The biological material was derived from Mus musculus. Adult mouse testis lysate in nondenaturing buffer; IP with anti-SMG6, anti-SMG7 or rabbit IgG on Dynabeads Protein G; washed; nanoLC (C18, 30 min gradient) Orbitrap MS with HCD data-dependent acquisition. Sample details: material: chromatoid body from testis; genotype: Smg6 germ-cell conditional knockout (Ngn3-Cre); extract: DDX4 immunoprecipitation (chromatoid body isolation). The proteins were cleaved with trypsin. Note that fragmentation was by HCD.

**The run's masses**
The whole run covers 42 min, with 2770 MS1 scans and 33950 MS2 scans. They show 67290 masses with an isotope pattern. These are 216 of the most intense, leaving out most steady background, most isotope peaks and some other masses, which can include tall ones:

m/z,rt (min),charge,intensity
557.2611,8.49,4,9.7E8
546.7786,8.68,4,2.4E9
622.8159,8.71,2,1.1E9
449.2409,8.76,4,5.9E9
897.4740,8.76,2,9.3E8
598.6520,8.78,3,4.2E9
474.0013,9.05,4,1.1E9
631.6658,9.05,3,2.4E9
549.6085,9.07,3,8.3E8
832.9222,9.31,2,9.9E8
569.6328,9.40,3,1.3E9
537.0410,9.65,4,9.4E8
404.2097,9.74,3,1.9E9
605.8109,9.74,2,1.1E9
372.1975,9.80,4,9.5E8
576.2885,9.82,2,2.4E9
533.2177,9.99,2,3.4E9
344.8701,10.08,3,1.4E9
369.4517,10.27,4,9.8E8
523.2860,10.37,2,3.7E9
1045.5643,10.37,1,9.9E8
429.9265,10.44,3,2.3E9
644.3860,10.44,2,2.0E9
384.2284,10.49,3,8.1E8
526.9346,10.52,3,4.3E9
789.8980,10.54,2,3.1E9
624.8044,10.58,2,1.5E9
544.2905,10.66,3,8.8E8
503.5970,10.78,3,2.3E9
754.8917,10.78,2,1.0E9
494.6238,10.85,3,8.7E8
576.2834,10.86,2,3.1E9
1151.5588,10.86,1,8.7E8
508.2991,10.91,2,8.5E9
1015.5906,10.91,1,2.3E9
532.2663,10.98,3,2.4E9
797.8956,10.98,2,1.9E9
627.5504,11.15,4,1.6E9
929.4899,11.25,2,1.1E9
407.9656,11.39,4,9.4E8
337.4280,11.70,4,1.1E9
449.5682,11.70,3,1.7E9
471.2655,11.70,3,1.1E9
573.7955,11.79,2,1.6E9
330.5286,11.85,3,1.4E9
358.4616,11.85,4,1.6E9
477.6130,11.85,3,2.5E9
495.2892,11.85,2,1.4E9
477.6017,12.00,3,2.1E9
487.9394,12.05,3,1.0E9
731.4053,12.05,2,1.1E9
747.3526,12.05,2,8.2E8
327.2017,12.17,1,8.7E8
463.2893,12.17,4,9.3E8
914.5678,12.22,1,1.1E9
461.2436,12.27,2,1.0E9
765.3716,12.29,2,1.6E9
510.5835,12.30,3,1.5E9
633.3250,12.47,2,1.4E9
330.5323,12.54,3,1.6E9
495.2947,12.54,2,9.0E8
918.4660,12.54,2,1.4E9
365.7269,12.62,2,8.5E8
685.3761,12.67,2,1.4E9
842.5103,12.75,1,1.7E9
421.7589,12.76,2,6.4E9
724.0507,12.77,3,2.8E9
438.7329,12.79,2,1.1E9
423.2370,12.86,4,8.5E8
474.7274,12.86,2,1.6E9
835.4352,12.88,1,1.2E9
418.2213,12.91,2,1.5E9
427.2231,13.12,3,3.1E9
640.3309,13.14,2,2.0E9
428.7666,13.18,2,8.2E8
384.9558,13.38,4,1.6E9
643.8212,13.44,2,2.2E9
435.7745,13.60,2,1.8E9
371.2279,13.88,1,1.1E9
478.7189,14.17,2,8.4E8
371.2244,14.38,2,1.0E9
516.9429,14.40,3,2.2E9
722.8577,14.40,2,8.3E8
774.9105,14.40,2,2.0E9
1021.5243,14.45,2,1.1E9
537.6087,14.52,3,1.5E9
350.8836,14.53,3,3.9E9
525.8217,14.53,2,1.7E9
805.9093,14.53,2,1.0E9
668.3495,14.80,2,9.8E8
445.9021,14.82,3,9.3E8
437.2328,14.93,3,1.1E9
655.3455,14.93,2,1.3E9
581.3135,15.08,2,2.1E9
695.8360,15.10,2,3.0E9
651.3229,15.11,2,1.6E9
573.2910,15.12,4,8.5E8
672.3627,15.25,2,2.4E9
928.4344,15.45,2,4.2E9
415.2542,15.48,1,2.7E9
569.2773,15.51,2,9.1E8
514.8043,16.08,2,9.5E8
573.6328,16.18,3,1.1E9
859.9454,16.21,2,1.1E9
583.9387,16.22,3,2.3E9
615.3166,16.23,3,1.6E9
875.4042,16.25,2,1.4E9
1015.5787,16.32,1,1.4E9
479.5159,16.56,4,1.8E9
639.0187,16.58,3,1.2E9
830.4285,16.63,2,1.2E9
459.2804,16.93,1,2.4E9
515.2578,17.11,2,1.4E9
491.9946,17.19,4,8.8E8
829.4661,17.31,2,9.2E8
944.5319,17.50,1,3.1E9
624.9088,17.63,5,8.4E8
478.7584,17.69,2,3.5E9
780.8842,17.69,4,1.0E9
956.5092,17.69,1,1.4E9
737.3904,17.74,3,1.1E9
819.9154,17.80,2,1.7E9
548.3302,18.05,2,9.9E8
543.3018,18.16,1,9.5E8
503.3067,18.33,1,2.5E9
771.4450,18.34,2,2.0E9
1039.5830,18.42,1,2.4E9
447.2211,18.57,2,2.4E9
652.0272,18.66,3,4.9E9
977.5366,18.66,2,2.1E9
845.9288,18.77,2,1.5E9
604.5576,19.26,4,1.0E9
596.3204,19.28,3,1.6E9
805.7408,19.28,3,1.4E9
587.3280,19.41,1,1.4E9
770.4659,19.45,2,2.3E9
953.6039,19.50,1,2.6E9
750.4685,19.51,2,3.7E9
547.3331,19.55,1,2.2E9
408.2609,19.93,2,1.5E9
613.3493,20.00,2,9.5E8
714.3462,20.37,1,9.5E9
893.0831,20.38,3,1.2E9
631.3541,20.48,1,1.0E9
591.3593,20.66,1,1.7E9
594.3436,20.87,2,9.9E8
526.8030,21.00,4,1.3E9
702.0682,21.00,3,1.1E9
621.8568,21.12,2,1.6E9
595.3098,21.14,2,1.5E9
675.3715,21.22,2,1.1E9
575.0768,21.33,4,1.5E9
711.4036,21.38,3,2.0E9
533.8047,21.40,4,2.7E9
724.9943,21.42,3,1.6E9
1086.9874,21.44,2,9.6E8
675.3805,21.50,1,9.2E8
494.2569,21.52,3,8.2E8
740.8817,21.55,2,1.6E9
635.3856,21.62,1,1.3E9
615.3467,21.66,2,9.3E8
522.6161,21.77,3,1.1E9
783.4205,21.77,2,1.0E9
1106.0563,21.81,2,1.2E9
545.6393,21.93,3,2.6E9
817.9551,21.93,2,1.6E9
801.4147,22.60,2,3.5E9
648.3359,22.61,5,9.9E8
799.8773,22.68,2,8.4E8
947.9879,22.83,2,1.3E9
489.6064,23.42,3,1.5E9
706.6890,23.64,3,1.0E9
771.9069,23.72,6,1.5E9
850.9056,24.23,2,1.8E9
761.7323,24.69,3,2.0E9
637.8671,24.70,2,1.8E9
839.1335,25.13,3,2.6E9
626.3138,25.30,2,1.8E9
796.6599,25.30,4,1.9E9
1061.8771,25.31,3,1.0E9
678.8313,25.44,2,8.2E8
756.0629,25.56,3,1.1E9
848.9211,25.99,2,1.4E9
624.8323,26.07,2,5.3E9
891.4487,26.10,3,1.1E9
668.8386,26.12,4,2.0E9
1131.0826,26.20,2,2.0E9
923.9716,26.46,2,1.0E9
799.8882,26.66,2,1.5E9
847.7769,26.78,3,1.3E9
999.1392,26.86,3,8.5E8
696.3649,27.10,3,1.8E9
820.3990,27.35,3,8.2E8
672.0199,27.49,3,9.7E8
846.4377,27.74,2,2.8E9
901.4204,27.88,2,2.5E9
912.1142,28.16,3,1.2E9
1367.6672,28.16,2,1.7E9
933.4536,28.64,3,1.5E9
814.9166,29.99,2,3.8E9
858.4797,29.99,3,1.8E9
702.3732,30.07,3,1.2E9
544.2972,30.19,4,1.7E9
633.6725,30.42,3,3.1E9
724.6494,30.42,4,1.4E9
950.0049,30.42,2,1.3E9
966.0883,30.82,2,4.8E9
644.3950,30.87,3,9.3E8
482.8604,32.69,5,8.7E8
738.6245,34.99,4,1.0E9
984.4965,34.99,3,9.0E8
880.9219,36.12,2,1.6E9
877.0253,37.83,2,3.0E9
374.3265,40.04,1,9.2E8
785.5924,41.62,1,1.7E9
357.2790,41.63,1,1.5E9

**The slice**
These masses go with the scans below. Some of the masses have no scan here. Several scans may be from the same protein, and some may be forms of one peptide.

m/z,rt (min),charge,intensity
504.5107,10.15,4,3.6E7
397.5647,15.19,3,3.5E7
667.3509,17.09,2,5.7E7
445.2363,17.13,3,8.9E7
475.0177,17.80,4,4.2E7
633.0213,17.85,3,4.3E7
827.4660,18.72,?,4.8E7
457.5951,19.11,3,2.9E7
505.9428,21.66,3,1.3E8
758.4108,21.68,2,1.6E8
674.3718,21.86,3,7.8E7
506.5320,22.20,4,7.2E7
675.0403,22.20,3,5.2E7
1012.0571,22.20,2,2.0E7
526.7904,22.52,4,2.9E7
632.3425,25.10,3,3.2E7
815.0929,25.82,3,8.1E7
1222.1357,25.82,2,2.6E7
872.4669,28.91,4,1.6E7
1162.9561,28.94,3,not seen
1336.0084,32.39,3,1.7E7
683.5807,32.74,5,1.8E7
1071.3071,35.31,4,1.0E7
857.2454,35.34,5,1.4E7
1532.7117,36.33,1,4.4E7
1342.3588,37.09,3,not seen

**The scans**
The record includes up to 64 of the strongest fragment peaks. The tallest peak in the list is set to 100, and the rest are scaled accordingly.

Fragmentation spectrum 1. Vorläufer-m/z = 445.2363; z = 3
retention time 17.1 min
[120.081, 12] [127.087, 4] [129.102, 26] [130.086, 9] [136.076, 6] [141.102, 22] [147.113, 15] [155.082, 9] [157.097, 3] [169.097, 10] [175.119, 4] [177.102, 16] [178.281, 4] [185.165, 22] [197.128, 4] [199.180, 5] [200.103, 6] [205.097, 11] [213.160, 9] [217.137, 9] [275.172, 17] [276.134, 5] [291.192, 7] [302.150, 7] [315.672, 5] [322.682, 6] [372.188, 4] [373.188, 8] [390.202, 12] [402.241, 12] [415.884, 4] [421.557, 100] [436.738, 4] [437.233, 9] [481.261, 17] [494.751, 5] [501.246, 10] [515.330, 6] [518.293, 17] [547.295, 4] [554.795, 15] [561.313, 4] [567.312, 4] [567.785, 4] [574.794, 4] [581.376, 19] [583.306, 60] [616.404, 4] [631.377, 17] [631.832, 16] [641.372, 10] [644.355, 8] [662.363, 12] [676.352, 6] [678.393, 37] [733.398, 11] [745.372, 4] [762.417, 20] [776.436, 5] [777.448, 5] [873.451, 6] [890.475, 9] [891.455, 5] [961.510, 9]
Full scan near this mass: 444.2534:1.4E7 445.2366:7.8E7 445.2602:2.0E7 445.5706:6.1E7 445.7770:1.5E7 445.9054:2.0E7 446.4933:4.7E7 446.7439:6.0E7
What each peak is: 421.56 -> y12+++, 583.31 -> y11++, 129.10 -> y1-H2O, 141.10 -> a2, 762.42 -> y7, 518.29 -> y5, 631.38 -> y6, 481.26 -> y9++, 275.17 -> y3, 177.10 -> internal-GF-CO, 631.83 -> y12++, 147.11 -> y1, 554.80 -> y10++, 120.08 -> imm(F), 390.20 -> y4, 205.10 -> internal-GF, 169.10 -> b2, 501.25 -> internal-PGFAQ, 155.08 -> internal-PG, 130.09 -> y1-NH3, 437.23 -> y8-NH3++, 961.51 -> y9, 890.48 -> y8, 373.19 -> b4, 302.15 -> internal-PGF, 873.45 -> y8-NH3, 200.10 -> internal-AQ, 276.13 -> internal-GFA, 436.74 -> y8-H2O++, 372.19 -> y4-H2O, 127.09 -> internal-PG-CO, 574.79 -> y11-NH3++
Candidate: APGFAQMLKDGAK [very high]
Protein: T-complex protein 1 subunit theta (Cct8, P42932)

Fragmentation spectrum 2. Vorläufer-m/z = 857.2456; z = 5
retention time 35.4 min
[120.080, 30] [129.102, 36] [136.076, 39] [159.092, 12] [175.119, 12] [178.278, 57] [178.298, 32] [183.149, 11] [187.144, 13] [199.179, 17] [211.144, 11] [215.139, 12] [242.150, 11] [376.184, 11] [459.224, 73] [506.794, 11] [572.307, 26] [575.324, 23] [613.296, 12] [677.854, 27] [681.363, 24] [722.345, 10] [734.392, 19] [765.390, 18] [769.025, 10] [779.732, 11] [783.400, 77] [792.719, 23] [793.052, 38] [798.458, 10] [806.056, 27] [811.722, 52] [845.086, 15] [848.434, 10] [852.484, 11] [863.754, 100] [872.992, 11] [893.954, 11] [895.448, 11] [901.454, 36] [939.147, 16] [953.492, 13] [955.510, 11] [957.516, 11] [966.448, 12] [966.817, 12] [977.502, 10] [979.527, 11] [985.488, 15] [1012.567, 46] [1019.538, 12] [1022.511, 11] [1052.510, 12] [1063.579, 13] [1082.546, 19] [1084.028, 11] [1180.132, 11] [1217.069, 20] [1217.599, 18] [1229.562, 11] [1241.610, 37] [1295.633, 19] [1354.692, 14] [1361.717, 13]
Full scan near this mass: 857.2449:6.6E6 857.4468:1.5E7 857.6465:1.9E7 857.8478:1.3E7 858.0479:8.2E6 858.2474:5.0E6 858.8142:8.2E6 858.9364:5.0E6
What each peak is: 863.75 -> y23+++, 783.40 -> b8, 459.22 -> internal-PVFD, 811.72 -> y21+++, 1012.57 -> y8, 793.05 -> y20+++ M+1, 1241.61 -> b12, 901.45 -> y24+++, 129.10 -> y1-H2O, 120.08 -> imm(F), 572.31 -> internal-PVFDL, 681.36 -> y11++, 792.72 -> y20+++, 575.32 -> y9++, 1217.07 -> y21++, 1082.55 -> y18++, 765.39 -> b8-H2O, 939.15 -> y25+++, 985.49 -> y16++, 1354.69 -> b13, 1361.72 -> y11, 613.30 -> b6, 242.15 -> internal-LQ, 506.79 -> y8++, 183.15 -> internal-PL-CO, 979.53 -> b10, 376.18 -> internal-FDL, 211.14 -> internal-PL
Candidate: QALQGDAVPVFDLLILGVGPDGHTC(cam)SLFPDHPLLQEREK [high]
Protein: 6-phosphogluconolactonase (Pgls, Q9CQ60)

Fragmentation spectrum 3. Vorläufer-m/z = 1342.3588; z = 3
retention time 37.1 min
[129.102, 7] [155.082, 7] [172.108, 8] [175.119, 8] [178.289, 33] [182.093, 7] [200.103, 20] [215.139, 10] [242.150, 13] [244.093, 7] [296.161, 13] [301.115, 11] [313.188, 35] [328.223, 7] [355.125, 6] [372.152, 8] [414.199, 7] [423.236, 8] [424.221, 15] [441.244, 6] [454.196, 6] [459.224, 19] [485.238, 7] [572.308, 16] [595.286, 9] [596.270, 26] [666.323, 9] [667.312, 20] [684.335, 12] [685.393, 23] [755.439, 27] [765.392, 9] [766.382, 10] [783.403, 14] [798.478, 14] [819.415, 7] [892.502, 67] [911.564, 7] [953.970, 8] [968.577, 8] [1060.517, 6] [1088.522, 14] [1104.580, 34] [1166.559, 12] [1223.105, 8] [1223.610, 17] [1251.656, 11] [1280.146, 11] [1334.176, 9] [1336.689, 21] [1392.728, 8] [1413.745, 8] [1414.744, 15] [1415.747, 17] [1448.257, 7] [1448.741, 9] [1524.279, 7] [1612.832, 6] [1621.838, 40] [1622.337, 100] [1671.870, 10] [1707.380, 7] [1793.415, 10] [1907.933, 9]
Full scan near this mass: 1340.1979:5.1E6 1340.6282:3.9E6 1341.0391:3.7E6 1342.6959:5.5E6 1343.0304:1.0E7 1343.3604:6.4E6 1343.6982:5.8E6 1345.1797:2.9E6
Against scan 2, the neutral mass is about 257.14 Da lighter. The peaks in common include that scan's b8. Shifted by that mass, divided by the ion's charge: that scan's y8 to 755.44 (y6 here), y11 to 1104.58 (y9 here), y18++ to 953.97 (y16++ here), y21++ to 1088.52 (y19++ here).
What each peak is: 1622.34 -> y29++ M+1, 892.50 -> y7, 1621.84 -> y29++, 313.19 -> b3, 1104.58 -> y9, 755.44 -> y6, 596.27 -> b6-NH3, 685.39 -> internal-PVFDLL, 1336.69 -> parent-NH3+++, 667.31 -> b7-NH3, 200.10 -> b2, 459.22 -> internal-PVFD, 1223.61 -> b12-H2O, 572.31 -> internal-PVFDL, 424.22 -> b4-NH3, 783.40 -> b8, 1088.52 -> y19++, 296.16 -> b3-NH3, 242.15 -> internal-LQ, 1166.56 -> y21++, 684.34 -> b7, 301.12 -> internal-QGD, 1251.66 -> y10, 766.38 -> b8-NH3, 666.32 -> b7-H2O, 765.39 -> b8-H2O, 595.29 -> b6-H2O, 423.24 -> b4-H2O, 372.15 -> internal-QGDA, 1392.73 -> y25++, 175.12 -> y1, 172.11 -> a2, 953.97 -> y16++, 1223.11 -> y22++, 244.09 -> internal-GDA, 155.08 -> internal-GP, 414.20 -> internal-LQGD, 182.09 -> b2-H2O, 1612.83 -> y29-H2O++, 441.24 -> b4
Candidate: QALQGDAVPVFDLLILGVGPDGHTC(cam)SLFPDHPLLQER [high]
Protein: 6-phosphogluconolactonase (Pgls, Q9CQ60)

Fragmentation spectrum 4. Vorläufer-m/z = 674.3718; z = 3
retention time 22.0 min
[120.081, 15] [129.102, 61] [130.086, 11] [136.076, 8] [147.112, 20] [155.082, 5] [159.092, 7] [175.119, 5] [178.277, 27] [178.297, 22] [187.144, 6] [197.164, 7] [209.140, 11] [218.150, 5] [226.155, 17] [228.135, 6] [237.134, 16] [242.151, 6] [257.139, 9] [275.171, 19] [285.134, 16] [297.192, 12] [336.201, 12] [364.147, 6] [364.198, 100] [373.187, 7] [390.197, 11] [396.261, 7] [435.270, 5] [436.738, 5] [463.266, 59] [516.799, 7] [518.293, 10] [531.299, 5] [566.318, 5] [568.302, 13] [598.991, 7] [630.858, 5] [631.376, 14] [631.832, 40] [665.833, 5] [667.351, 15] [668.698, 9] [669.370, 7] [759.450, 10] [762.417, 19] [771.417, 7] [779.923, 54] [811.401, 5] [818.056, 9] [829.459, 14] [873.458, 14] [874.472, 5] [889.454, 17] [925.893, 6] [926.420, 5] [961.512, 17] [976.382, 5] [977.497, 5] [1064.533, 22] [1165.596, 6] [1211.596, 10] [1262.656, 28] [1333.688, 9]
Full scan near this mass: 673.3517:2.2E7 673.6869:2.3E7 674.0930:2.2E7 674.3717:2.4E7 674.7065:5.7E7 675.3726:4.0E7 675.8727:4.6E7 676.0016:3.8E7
Against scan 1, this peptide measures about 687.41 Da heavier. Recurring here: that scan's y1, y3, y4, y5, y6, y7, y9 and y12++.
What each peak is: 364.20 -> b3, 129.10 -> y1-H2O, 463.27 -> b4, 779.92 -> y15++, 631.83 -> y12++, 1262.66 -> y12, 147.11 -> y1, 762.42 -> y7, 275.17 -> y3, 961.51 -> y9, 226.16 -> internal-PK, 237.13 -> internal-HV, 120.08 -> imm(F), 667.35 -> y13++, 829.46 -> y16++, 631.38 -> y6, 297.19 -> internal-PKA, 336.20 -> a3, 130.09 -> y1-NH3, 209.14 -> internal-HV-CO, 390.20 -> y4, 518.29 -> y5, 759.45 -> b7, 668.70 -> parent-NH3+++, 1333.69 -> y13, 373.19 -> internal-QML, 771.42 -> y15-NH3++, 396.26 -> internal-VPKA, 598.99 -> y17+++, 1165.60 -> y11, 218.15 -> y2, 155.08 -> internal-PG, 566.32 -> b11++, 435.27 -> a4, 436.74 -> y8-H2O++
Candidate: (ac)-ALHVPKAPGFAQMLKDGAK [very high]
Protein: T-complex protein 1 subunit theta (Cct8, P42932)

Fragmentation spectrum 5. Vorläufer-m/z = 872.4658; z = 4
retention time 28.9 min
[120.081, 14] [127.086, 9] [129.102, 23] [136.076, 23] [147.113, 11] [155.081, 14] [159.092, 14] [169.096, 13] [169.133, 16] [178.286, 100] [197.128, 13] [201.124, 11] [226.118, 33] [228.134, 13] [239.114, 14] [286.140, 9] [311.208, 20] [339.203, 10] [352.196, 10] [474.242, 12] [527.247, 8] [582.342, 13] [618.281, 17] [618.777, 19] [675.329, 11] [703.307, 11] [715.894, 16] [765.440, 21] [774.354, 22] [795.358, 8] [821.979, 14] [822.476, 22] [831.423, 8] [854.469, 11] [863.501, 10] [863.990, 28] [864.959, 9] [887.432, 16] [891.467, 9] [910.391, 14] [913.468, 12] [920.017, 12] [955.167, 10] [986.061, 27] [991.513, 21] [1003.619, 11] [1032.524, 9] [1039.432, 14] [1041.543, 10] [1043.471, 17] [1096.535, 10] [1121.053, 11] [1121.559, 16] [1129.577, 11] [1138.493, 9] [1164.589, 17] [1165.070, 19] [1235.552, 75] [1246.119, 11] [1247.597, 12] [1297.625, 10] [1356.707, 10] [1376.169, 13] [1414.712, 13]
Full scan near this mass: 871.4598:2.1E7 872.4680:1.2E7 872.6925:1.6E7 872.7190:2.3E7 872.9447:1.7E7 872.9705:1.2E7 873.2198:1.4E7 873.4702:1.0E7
What each peak is: 1235.55 -> y11, 863.99 -> b16-NH3++, 986.06 -> b18++, 136.08 -> imm(Y), 822.48 -> b15++ M+1, 765.44 -> b14++, 618.28 -> y11++, 715.89 -> b13++, 1039.43 -> y9, 910.39 -> y8, 239.11 -> b2, 821.98 -> b15++, 1003.62 -> b9, 352.20 -> b3, 863.50 -> b16-H2O++, 1138.49 -> y10, 527.25 -> internal-PDSQV, 795.36 -> y7
Candidate: THLLSKLPIPDSQVLTINPALPVEDAAEDYAR [high]
Protein: 6-phosphogluconolactonase (Pgls, Q9CQ60)

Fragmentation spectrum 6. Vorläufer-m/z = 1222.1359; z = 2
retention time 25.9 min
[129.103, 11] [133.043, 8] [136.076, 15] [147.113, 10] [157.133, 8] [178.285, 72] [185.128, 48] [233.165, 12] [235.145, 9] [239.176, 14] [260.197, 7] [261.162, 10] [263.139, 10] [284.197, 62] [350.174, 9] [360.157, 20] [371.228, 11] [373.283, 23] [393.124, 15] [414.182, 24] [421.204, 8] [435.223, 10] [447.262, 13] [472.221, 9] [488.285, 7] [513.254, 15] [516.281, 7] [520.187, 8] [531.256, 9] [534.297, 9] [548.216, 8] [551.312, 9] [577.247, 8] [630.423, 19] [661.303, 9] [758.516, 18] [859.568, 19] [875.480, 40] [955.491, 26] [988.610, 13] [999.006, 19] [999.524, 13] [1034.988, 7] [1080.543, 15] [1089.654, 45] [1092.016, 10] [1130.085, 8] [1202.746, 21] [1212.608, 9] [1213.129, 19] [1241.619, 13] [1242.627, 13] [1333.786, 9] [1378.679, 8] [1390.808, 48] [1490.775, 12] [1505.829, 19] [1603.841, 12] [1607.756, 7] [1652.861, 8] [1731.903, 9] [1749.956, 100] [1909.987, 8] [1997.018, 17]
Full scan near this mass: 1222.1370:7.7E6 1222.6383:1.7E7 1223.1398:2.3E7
What each peak is: 1749.96 -> y16, 284.20 -> b3, 185.13 -> b2, 1390.81 -> y13, 1089.65 -> y10, 875.48 -> y16++, 955.49 -> y17++, 373.28 -> y3, 1202.75 -> y11, 360.16 -> internal-PFD, 1213.13 -> parent-H2O++, 999.01 -> y18++, 1505.83 -> y14, 630.42 -> y6, 859.57 -> y8, 758.52 -> y7, 1997.02 -> y18, 1080.54 -> y19++, 136.08 -> imm(Y), 447.26 -> b4, 988.61 -> y9, 371.23 -> internal-GTVL, 129.10 -> y1-H2O, 147.11 -> y1, 263.14 -> internal-VY, 235.15 -> internal-VY-CO, 534.30 -> b5, 661.30 -> internal-PFDGMI, 350.17 -> internal-VYS, 1333.79 -> y12, 157.13 -> a2, 133.04 -> imm(C(cam)), 520.19 -> internal-C(cam)PFD, 548.22 -> internal-PFDGM, 1130.09 -> y20++, 1909.99 -> y17, 260.20 -> y2, 516.28 -> b5-H2O
Candidate: IAVYSC(cam)PFDGMITETKGTVLIK [very high]
Protein: T-complex protein 1 subunit theta (Cct8, P42932)

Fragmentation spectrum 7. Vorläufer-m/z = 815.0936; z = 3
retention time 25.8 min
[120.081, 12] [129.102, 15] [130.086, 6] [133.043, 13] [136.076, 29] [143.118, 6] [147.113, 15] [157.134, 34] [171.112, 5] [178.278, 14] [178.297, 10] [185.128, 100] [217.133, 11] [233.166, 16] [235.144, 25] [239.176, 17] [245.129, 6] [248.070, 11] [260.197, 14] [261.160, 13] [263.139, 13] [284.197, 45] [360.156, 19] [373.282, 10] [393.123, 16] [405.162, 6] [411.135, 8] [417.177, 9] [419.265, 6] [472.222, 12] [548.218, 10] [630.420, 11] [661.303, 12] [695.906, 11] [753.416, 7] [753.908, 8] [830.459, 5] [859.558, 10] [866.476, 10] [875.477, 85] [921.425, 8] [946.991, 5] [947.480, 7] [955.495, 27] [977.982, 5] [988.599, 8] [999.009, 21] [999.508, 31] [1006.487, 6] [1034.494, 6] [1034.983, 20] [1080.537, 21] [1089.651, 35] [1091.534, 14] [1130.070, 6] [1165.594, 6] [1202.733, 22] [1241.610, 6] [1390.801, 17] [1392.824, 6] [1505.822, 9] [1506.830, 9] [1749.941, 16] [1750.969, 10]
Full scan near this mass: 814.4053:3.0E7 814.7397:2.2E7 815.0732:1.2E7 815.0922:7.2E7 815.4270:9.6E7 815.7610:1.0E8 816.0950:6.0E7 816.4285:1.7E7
The same neutral mass as scan 6, in a different charge state and at about the same time. The peaks in common include that scan's y13, y14, y16, y16++, y17++, y18++, y19++ and y20++.
What each peak is: 185.13 -> b2, 875.48 -> y16++, 284.20 -> b3, 1089.65 -> y10, 157.13 -> a2, 999.51 -> y18++ M+1, 136.08 -> imm(Y), 955.50 -> y17++, 235.14 -> internal-VY-CO, 1202.73 -> y11, 1080.54 -> y19++, 999.01 -> y18++, 360.16 -> internal-PFD, 1390.80 -> y13, 393.12 -> internal-YSC(cam)-H2O, 1749.94 -> y16, 129.10 -> y1-H2O, 147.11 -> y1, 260.20 -> y2, 133.04 -> imm(C(cam)), 263.14 -> internal-VY, 661.30 -> internal-PFDGMI, 120.08 -> imm(F), 217.13 -> internal-PF-CO, 630.42 -> y6, 695.91 -> y13++, 248.07 -> internal-SC(cam), 373.28 -> y3, 866.48 -> y16-H2O++, 548.22 -> internal-PFDGM, 859.56 -> y8, 1506.83 -> y14 M+1, 1505.82 -> y14, 417.18 -> internal-PFDG, 988.60 -> y9, 411.14 -> internal-YSC(cam), 753.42 -> y14++, 245.13 -> internal-PF, 143.12 -> internal-AV-CO, 405.16 -> internal-C(cam)PF, 130.09 -> y1-NH3, 1130.07 -> y20++, 1165.59 -> y21++, 946.99 -> y17-NH3++, 171.11 -> internal-AV
Candidate: IAVYSC(cam)PFDGMITETKGTVLIK [very high]
Protein: T-complex protein 1 subunit theta (Cct8, P42932)

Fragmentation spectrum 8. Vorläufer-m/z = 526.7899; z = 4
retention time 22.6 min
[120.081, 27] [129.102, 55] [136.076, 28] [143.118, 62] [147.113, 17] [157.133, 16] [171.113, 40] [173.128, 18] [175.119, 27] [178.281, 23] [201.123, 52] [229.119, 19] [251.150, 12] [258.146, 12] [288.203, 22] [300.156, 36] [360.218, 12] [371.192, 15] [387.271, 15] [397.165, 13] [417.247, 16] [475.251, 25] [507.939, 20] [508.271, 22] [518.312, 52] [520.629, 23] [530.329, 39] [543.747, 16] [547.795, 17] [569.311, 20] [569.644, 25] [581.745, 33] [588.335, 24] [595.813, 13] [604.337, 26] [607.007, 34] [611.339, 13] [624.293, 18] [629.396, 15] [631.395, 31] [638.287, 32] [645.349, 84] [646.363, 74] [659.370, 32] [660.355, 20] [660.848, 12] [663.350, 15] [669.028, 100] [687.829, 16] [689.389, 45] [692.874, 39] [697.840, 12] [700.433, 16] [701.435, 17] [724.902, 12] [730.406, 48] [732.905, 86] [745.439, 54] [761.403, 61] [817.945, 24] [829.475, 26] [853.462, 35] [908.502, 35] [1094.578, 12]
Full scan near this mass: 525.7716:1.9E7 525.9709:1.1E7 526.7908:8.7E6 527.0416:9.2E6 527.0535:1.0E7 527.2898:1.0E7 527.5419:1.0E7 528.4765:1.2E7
What each peak is: 669.03 -> y17+++, 645.35 -> y16+++, 143.12 -> a2, 761.40 -> y12++, 745.44 -> y6, 518.31 -> y4, 201.12 -> internal-DI-CO, 171.11 -> b2, 692.87 -> y11++, 300.16 -> internal-ADI, 908.50 -> y7, 853.46 -> y14++, 607.01 -> y15+++, 631.40 -> y5, 136.08 -> imm(Y), 175.12 -> y1, 569.64 -> y14+++ M+1, 817.95 -> y13++, 508.27 -> y12+++ M+1, 507.94 -> y12+++, 569.31 -> y14+++, 229.12 -> internal-DI, 387.27 -> y3, 371.19 -> internal-ADIA, 611.34 -> y10++, 251.15 -> internal-LH, 258.15 -> a3
Candidate: VADIALHYANKYNIMLVR [very high]
Protein: T-complex protein 1 subunit theta (Cct8, P42932)
Further peaks fit a co-eluting peptide: KGGKEFVEAVLELR/3 at m/z 525.64, with 288.20 -> y2, 417.25 -> y3, 530.33 -> y4, 629.40 -> y5, 700.43 -> y6, 829.48 -> y7

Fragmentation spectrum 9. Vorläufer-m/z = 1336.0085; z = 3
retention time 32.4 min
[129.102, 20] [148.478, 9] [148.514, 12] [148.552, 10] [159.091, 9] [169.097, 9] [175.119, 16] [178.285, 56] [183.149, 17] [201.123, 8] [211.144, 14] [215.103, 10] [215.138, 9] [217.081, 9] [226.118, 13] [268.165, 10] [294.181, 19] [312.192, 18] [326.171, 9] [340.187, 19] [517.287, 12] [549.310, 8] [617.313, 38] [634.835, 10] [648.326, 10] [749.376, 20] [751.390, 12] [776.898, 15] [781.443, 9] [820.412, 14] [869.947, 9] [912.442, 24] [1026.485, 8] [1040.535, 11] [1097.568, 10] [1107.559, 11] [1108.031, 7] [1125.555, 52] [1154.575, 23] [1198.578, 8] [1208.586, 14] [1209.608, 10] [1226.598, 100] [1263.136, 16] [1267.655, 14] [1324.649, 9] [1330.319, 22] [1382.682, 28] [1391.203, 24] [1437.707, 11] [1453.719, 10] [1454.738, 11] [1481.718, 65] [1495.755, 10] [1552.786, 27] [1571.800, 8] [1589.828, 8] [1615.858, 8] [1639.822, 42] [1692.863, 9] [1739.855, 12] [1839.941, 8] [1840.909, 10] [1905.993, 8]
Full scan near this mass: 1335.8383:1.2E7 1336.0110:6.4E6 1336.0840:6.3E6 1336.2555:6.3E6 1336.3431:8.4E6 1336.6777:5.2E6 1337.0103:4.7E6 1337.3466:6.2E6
What each peak is: 1382.68 -> b13-H2O, 912.44 -> y16-NH3++, 749.38 -> b14++, 175.12 -> y1, 1097.57 -> b10-H2O, 634.84 -> y10++, 1840.91 -> y16
Candidate: TMTTRTVQPVPMGPDGLPVDASAVSNNYIQTLGRDFR selected as M+1 [low]; or ASQDYDQLPSSSDGSQAPARPPKPRPRRTAPEIHHR [very low]
More than one sequence is compatible with the scan.
Protein: Catenin delta-1 (Ctnnd1, P30999), if the peptide is right

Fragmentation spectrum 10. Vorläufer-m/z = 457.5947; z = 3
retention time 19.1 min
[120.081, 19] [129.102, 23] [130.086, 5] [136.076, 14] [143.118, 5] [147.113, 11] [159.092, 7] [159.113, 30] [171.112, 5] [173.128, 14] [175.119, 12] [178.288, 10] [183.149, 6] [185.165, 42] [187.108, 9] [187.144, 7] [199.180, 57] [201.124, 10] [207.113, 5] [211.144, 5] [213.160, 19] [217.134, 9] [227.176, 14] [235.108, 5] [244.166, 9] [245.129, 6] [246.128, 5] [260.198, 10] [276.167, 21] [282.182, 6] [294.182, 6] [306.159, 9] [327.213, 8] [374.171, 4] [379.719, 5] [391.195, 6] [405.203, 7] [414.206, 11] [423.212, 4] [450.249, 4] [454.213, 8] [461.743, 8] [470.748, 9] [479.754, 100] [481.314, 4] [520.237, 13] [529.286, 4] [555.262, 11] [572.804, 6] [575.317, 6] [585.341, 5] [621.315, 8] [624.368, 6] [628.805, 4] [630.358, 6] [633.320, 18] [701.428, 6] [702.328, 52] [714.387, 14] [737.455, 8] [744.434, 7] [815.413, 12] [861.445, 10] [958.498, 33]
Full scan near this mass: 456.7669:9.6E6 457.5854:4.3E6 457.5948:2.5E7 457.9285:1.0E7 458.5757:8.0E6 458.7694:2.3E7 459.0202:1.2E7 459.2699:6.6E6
What each peak is: 479.75 -> y8++, 199.18 -> a2, 958.50 -> y8, 120.08 -> imm(F), 227.18 -> b2, 714.39 -> y6, 861.45 -> y7, 470.75 -> y8-H2O++, 572.80 -> y10++, 585.34 -> y5, 529.29 -> y9++, 374.17 -> internal-PFE
Candidate: LLSVPFEKHSTL [very high]
Protein: 6-phosphogluconolactonase (Pgls, Q9CQ60)

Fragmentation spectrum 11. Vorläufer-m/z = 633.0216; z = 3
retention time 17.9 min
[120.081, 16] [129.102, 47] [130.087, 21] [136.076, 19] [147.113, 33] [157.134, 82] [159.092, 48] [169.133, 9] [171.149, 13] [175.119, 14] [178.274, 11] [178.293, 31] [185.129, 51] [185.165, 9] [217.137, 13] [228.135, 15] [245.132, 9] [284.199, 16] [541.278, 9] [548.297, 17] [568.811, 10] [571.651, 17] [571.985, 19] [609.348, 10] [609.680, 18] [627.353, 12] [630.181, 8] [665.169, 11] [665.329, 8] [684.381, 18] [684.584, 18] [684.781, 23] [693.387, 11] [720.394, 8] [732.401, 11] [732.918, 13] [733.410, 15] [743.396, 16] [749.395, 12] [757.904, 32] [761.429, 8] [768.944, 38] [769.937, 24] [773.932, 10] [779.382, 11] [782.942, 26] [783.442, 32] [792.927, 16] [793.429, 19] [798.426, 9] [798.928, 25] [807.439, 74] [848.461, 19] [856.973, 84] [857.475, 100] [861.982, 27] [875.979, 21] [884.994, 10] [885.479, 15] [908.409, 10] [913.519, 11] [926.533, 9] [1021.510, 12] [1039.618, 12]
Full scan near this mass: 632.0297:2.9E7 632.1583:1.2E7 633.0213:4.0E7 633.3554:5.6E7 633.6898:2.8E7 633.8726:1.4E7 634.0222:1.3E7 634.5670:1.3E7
What each peak is: 857.48 -> y14++ M+1, 856.97 -> y14++, 157.13 -> a2, 807.44 -> y13++, 185.13 -> b2, 159.09 -> imm(W), 129.10 -> y1-H2O, 147.11 -> y1, 783.44 -> b14++ M+1, 757.90 -> y12++, 782.94 -> b14++, 798.93 -> y13-NH3++, 130.09 -> y1-NH3, 875.98 -> b15++, 571.99 -> y14+++ M+1, 848.46 -> y14-NH3++, 684.38 -> y11-H2O++, 609.68 -> y15+++ M+1, 571.65 -> y14+++, 284.20 -> b3, 228.14 -> internal-LN, 749.40 -> y12-NH3++, 627.35 -> parent-NH3+++, 913.52 -> y15++, 693.39 -> y11++, 773.93 -> b14-H2O++, 609.35 -> y15+++, 798.43 -> y13-H2O++
Candidate: ALVVEMSRPRPLNTWK [very high]
Protein: RNA-binding protein 14 (Rbm14, Q8C2Q3)

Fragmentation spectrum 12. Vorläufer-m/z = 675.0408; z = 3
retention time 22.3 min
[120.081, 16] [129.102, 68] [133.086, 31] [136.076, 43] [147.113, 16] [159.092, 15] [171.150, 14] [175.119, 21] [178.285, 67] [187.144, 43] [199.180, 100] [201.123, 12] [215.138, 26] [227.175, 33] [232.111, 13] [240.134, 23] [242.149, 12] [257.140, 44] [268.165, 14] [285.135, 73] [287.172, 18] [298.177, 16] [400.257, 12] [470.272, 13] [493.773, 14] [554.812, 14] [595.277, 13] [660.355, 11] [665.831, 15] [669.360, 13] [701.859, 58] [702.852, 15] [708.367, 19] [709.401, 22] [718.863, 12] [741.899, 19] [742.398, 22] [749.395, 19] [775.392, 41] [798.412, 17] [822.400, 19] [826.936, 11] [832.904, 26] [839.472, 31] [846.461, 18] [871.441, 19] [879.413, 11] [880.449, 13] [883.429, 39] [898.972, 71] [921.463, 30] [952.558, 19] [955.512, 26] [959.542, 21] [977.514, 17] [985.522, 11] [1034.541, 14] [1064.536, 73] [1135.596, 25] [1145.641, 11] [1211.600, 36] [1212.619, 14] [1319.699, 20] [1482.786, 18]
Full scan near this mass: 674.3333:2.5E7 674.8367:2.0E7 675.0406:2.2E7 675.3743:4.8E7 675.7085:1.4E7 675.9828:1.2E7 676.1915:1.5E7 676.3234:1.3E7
What each peak is: 199.18 -> a2, 898.97 -> y17++, 129.10 -> y1-H2O, 136.08 -> imm(Y), 227.18 -> b2, 955.51 -> y18++, 709.40 -> y6, 742.40 -> y13++ M+1, 959.54 -> y8, 1319.70 -> y12, 741.90 -> y13++, 1482.79 -> y13, 846.46 -> y7, 147.11 -> y1, 120.08 -> imm(F), 669.36 -> parent-NH3+++, 660.36 -> y12++, 1145.64 -> y10, 826.94 -> y15++
Candidate: ILGSGIYSSSVLHGMVFKK [very high]
Protein: T-complex protein 1 subunit theta (Cct8, P42932)

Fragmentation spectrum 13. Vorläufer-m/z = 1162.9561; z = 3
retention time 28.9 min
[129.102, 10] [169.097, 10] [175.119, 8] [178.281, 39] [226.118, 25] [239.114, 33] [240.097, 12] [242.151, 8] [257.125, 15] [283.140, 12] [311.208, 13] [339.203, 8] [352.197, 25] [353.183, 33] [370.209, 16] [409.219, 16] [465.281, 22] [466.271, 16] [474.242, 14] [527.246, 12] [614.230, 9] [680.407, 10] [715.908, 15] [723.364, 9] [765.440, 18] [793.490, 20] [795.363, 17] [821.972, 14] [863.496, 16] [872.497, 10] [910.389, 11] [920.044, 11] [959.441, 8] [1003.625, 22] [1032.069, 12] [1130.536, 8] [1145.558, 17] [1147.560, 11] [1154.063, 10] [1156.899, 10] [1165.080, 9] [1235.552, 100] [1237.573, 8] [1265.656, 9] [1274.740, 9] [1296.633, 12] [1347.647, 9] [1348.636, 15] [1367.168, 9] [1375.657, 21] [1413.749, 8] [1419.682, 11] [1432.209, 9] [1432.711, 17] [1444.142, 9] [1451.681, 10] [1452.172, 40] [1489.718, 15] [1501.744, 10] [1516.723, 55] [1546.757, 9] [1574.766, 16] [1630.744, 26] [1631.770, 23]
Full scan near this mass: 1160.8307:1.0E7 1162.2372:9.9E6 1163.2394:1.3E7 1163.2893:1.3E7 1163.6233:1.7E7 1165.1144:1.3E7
Same neutral mass as scan 5, at another charge and at about the same time. Recurring here: scan 5's b3, b9, b13++, b14++, b15++, y7, y8 and y11.
What each peak is: 1235.55 -> y11, 1516.72 -> y14, 239.11 -> b2, 352.20 -> b3, 465.28 -> b4, 1003.63 -> b9, 793.49 -> b7, 765.44 -> b14++, 795.36 -> y7, 863.50 -> b16-H2O++, 409.22 -> y3, 715.91 -> b13++, 1348.64 -> y12, 821.97 -> b15++, 527.25 -> internal-PDSQV, 283.14 -> internal-NPA, 1419.68 -> y13, 910.39 -> y8, 920.04 -> b17-H2O++, 872.50 -> b16++, 169.10 -> internal-PA, 680.41 -> b6, 175.12 -> y1
Candidate: THLLSKLPIPDSQVLTINPALPVEDAAEDYAR [very high]
Protein: 6-phosphogluconolactonase (Pgls, Q9CQ60)

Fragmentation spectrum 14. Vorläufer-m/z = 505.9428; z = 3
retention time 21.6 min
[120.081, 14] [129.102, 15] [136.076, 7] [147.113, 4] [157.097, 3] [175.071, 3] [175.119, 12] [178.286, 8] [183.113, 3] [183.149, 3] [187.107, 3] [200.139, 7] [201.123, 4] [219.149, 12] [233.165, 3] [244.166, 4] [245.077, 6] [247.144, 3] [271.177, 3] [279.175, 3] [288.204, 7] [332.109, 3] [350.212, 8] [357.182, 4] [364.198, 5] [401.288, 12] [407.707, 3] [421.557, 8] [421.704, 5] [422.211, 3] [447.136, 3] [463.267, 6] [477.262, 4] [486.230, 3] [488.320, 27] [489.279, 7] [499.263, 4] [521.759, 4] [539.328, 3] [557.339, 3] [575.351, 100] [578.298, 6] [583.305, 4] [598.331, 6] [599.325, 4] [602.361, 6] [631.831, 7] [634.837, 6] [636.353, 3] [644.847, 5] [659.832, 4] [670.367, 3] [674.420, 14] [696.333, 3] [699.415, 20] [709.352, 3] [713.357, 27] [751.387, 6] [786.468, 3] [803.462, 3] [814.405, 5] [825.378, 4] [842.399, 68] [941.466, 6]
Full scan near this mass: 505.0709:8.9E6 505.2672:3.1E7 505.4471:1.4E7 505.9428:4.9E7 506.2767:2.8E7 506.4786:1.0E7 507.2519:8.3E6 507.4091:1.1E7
What each peak is: 575.35 -> y5, 842.40 -> b7, 713.36 -> b6, 488.32 -> y4, 674.42 -> y6, 175.12 -> y1, 401.29 -> y3, 288.20 -> y2, 200.14 -> a2, 941.47 -> b8, 245.08 -> internal-DE, 598.33 -> b5, 421.70 -> b7++, 644.85 -> y11++, 814.41 -> a7, 499.26 -> b4, 201.12 -> internal-SL, 357.18 -> b6++, 825.38 -> b7-NH3, 803.46 -> y7, 279.18 -> y5-H2O++, 557.34 -> y5-H2O, 187.11 -> internal-VS, 486.23 -> internal-RDVD, 175.07 -> internal-SS, 696.33 -> b6-NH3, 183.11 -> internal-SL-H2O, 271.18 -> y2-NH3
Candidate: NLRDVDEVSSLLR [very high]
Protein: T-complex protein 1 subunit theta (Cct8, P42932)

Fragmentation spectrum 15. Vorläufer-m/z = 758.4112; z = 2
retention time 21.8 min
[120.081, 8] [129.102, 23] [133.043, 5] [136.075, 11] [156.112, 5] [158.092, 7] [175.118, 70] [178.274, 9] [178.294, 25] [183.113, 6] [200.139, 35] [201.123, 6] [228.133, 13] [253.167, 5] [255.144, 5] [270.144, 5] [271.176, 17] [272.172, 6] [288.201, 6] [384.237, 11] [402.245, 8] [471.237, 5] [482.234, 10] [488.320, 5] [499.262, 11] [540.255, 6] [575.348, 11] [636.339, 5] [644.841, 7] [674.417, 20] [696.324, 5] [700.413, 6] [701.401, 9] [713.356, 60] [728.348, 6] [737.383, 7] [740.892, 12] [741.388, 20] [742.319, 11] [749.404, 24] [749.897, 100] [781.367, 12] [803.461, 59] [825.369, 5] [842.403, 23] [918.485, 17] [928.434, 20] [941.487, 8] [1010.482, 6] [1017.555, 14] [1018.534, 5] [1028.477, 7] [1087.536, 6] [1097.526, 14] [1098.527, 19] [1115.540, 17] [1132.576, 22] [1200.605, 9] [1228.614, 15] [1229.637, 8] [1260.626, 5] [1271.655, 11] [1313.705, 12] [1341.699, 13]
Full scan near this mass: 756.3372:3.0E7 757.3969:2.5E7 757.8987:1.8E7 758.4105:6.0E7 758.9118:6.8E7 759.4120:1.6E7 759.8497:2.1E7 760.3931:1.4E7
The same neutral mass as scan 14, at another charge and at about the same time. Shared peaks include that scan's b8, y1, y2, y4, y5, y6, y7 and y11++.
What each peak is: 749.90 -> parent-NH3++, 175.12 -> y1, 713.36 -> b6, 803.46 -> y7, 200.14 -> a2, 749.40 -> parent-H2O++, 842.40 -> b7, 1132.58 -> y10, 674.42 -> y6, 1098.53 -> b10-NH3, 1115.54 -> b10, 918.49 -> y8, 271.18 -> y2-NH3, 1228.61 -> b11, 1097.53 -> b10-H2O, 1017.56 -> y9, 1341.70 -> b12, 228.13 -> b2, 1313.71 -> a12, 1271.66 -> y11-NH3, 499.26 -> b4, 384.24 -> b3, 575.35 -> y5, 482.23 -> b4-NH3, 701.40 -> y12++, 941.49 -> b8, 644.84 -> y11++, 158.09 -> y1-NH3, 201.12 -> internal-SL, 1087.54 -> a10, 183.11 -> internal-SL-H2O, 288.20 -> y2, 1010.48 -> b9-H2O, 696.32 -> b6-NH3, 488.32 -> y4, 471.24 -> b8++, 825.37 -> b7-NH3, 636.34 -> y11-NH3++
Candidate: NLRDVDEVSSLLR [very high]
Protein: T-complex protein 1 subunit theta (Cct8, P42932)

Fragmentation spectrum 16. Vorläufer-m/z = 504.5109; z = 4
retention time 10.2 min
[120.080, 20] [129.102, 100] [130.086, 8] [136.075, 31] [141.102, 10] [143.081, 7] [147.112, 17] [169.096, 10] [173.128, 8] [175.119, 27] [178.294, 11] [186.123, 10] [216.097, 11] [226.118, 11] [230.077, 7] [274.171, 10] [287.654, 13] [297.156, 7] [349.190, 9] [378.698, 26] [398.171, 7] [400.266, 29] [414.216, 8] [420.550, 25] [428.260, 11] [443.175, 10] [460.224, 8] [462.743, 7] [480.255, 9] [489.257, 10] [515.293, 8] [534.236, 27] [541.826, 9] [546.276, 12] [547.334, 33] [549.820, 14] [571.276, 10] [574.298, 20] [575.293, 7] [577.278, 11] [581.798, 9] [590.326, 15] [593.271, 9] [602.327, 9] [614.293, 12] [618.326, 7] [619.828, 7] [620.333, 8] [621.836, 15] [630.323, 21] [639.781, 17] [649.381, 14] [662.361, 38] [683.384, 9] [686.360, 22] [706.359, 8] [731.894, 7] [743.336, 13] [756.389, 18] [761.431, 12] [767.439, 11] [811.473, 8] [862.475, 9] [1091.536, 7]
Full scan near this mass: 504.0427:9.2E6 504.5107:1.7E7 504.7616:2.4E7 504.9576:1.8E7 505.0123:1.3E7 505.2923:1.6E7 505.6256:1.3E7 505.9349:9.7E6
What each peak is: 662.36 -> y5, 547.33 -> y4, 400.27 -> y3, 175.12 -> y1, 378.70 -> b7++, 420.55 -> y11+++, 630.32 -> y11++, 120.08 -> imm(F), 756.39 -> b7, 546.28 -> y9++, 761.43 -> y6, 577.28 -> b11++, 169.10 -> b2-NH3, 443.18 -> internal-PTED, 186.12 -> b2, 274.17 -> y4++, 489.26 -> y8++, 581.80 -> y10++, 862.48 -> y7, 480.26 -> y8-H2O++, 462.74 -> b9++
Candidate: GKKPTEDPANDTVDFPKR [very high]
Protein: Catenin delta-1 (Ctnnd1, P30999)

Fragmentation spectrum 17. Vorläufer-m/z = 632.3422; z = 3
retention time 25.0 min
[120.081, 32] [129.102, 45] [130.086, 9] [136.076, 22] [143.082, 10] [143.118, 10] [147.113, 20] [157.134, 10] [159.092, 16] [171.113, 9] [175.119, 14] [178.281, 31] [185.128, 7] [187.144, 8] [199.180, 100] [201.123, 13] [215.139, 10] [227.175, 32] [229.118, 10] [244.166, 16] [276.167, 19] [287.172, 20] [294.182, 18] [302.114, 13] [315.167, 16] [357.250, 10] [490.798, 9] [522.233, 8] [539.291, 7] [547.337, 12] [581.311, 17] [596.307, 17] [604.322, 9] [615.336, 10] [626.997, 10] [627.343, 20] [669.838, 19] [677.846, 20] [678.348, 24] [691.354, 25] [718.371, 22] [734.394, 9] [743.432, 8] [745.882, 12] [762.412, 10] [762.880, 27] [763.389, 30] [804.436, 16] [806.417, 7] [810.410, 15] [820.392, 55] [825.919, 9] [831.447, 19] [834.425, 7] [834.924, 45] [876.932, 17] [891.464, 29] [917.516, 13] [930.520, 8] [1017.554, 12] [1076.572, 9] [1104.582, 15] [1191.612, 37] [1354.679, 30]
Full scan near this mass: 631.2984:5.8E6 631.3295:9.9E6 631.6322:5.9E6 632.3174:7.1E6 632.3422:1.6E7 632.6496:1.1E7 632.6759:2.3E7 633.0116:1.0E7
Relative to scan 12, this peptide measures about 128.10 Da lighter. The peaks in common include scan 12's b2 and y1. Moved by the same mass: that scan's y6 to 581.31 (y5 here), y7 to 718.37 (y6 here), y8 to 831.45 (y7 here), y10 to 1017.55 (y9 here), y12 to 1191.61 (y11 here).
What each peak is: 199.18 -> a2, 129.10 -> y1-H2O, 834.92 -> y16++, 1191.61 -> y11, 227.18 -> b2, 120.08 -> imm(F), 1354.68 -> y12, 891.46 -> y17++, 678.35 -> y12++ M+1, 718.37 -> y6, 136.08 -> imm(Y), 147.11 -> y1, 677.85 -> y12++, 831.45 -> y7, 294.18 -> y2, 581.31 -> y5, 596.31 -> y11++, 315.17 -> internal-LGSG, 1104.58 -> y10, 1017.55 -> y9, 143.12 -> internal-LG-CO, 171.11 -> internal-LG, 825.92 -> y16-H2O++, 734.39 -> y13++, 130.09 -> y1-NH3, 930.52 -> y8, 806.42 -> y15++
Candidate: ILGSGIYSSSVLHGMVFK [very high]
Protein: T-complex protein 1 subunit theta (Cct8, P42932)

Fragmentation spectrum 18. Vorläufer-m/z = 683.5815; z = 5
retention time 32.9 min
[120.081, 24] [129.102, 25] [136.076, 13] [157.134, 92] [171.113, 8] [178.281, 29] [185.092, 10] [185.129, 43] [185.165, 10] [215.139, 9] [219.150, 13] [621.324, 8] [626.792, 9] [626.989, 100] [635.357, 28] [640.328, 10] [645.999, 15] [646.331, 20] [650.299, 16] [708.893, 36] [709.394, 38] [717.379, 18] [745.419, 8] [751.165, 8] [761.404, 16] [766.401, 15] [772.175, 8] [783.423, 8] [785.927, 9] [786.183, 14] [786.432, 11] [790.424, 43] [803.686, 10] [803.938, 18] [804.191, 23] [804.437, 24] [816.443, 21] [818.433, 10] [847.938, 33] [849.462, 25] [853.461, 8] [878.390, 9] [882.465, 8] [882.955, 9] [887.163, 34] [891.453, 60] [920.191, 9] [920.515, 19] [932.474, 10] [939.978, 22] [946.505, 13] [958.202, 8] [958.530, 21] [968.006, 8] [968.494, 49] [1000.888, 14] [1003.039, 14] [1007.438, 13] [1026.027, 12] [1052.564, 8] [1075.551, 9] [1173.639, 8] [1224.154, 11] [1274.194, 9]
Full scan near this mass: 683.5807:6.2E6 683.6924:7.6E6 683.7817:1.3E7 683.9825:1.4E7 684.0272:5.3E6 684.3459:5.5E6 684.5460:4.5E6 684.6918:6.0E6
What each peak is: 157.13 -> a2, 185.13 -> b2, 887.16 -> y24+++, 849.46 -> y23+++, 816.44 -> y22+++, 958.53 -> y26+++ M+1, 761.40 -> y12++, 1000.89 -> y28+++, 1003.04 -> y17++, 136.08 -> imm(Y), 1224.15 -> y22++, 920.19 -> y25+++, 1052.56 -> y18++, 853.46 -> y14++, 1173.64 -> y21++, 958.20 -> y26+++
Candidate: AIAGTGANVIVTGGKVADIALHYANKYNIMLVR [high]
Protein: T-complex protein 1 subunit theta (Cct8, P42932)

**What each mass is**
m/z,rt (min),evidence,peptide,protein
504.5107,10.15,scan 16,GKKPTEDPANDTVDFPKR,Ctnnd1
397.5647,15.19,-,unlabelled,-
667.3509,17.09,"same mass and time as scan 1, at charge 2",APGFAQMLKDGAK,Cct8
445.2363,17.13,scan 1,APGFAQMLKDGAK,Cct8
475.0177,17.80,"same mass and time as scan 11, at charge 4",ALVVEMSRPRPLNTWK,Rbm14
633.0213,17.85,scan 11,ALVVEMSRPRPLNTWK,Rbm14
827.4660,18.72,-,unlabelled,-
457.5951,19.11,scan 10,LLSVPFEKHSTL,Pgls
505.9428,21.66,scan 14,NLRDVDEVSSLLR,Cct8
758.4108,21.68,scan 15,NLRDVDEVSSLLR,Cct8
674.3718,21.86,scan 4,(ac)-ALHVPKAPGFAQMLKDGAK,Cct8
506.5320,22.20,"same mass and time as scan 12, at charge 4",ILGSGIYSSSVLHGMVFKK,Cct8
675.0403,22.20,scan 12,ILGSGIYSSSVLHGMVFKK,Cct8
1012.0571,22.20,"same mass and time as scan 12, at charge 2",ILGSGIYSSSVLHGMVFKK,Cct8
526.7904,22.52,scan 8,VADIALHYANKYNIMLVR,Cct8
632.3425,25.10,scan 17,ILGSGIYSSSVLHGMVFK,Cct8
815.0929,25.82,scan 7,IAVYSC(cam)PFDGMITETKGTVLIK,Cct8
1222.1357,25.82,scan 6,IAVYSC(cam)PFDGMITETKGTVLIK,Cct8
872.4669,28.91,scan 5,THLLSKLPIPDSQVLTINPALPVEDAAEDYAR,Pgls
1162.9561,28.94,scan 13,THLLSKLPIPDSQVLTINPALPVEDAAEDYAR,Pgls
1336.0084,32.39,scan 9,TMTTRTVQPVPMGPDGLPVDASAVSNNYIQTLGRDFR selected as M+1 (uncertain),"Ctnnd1, if the peptide is right"
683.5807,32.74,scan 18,AIAGTGANVIVTGGKVADIALHYANKYNIMLVR,Cct8
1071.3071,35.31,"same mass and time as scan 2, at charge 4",QALQGDAVPVFDLLILGVGPDGHTC(cam)SLFPDHPLLQEREK,Pgls
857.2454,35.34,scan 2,QALQGDAVPVFDLLILGVGPDGHTC(cam)SLFPDHPLLQEREK,Pgls
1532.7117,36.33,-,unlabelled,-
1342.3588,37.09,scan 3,QALQGDAVPVFDLLILGVGPDGHTC(cam)SLFPDHPLLQER,Pgls

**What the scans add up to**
- Scans 1, 4, 6, 7, 8, 12, 14, 15, 17 and 18: 8 peptides of T-complex protein 1 subunit theta (Cct8, P42932). These scans cover residues 2-20, 153-165, 207-225, 239-260 and 282-314 of its 548 residues.
- Scans 2, 3, 5, 10 and 13: 4 peptides of 6-phosphogluconolactonase (Pgls, Q9CQ60). These scans cover residues 97-128, 132-170 and 246-257 of its 257 residues.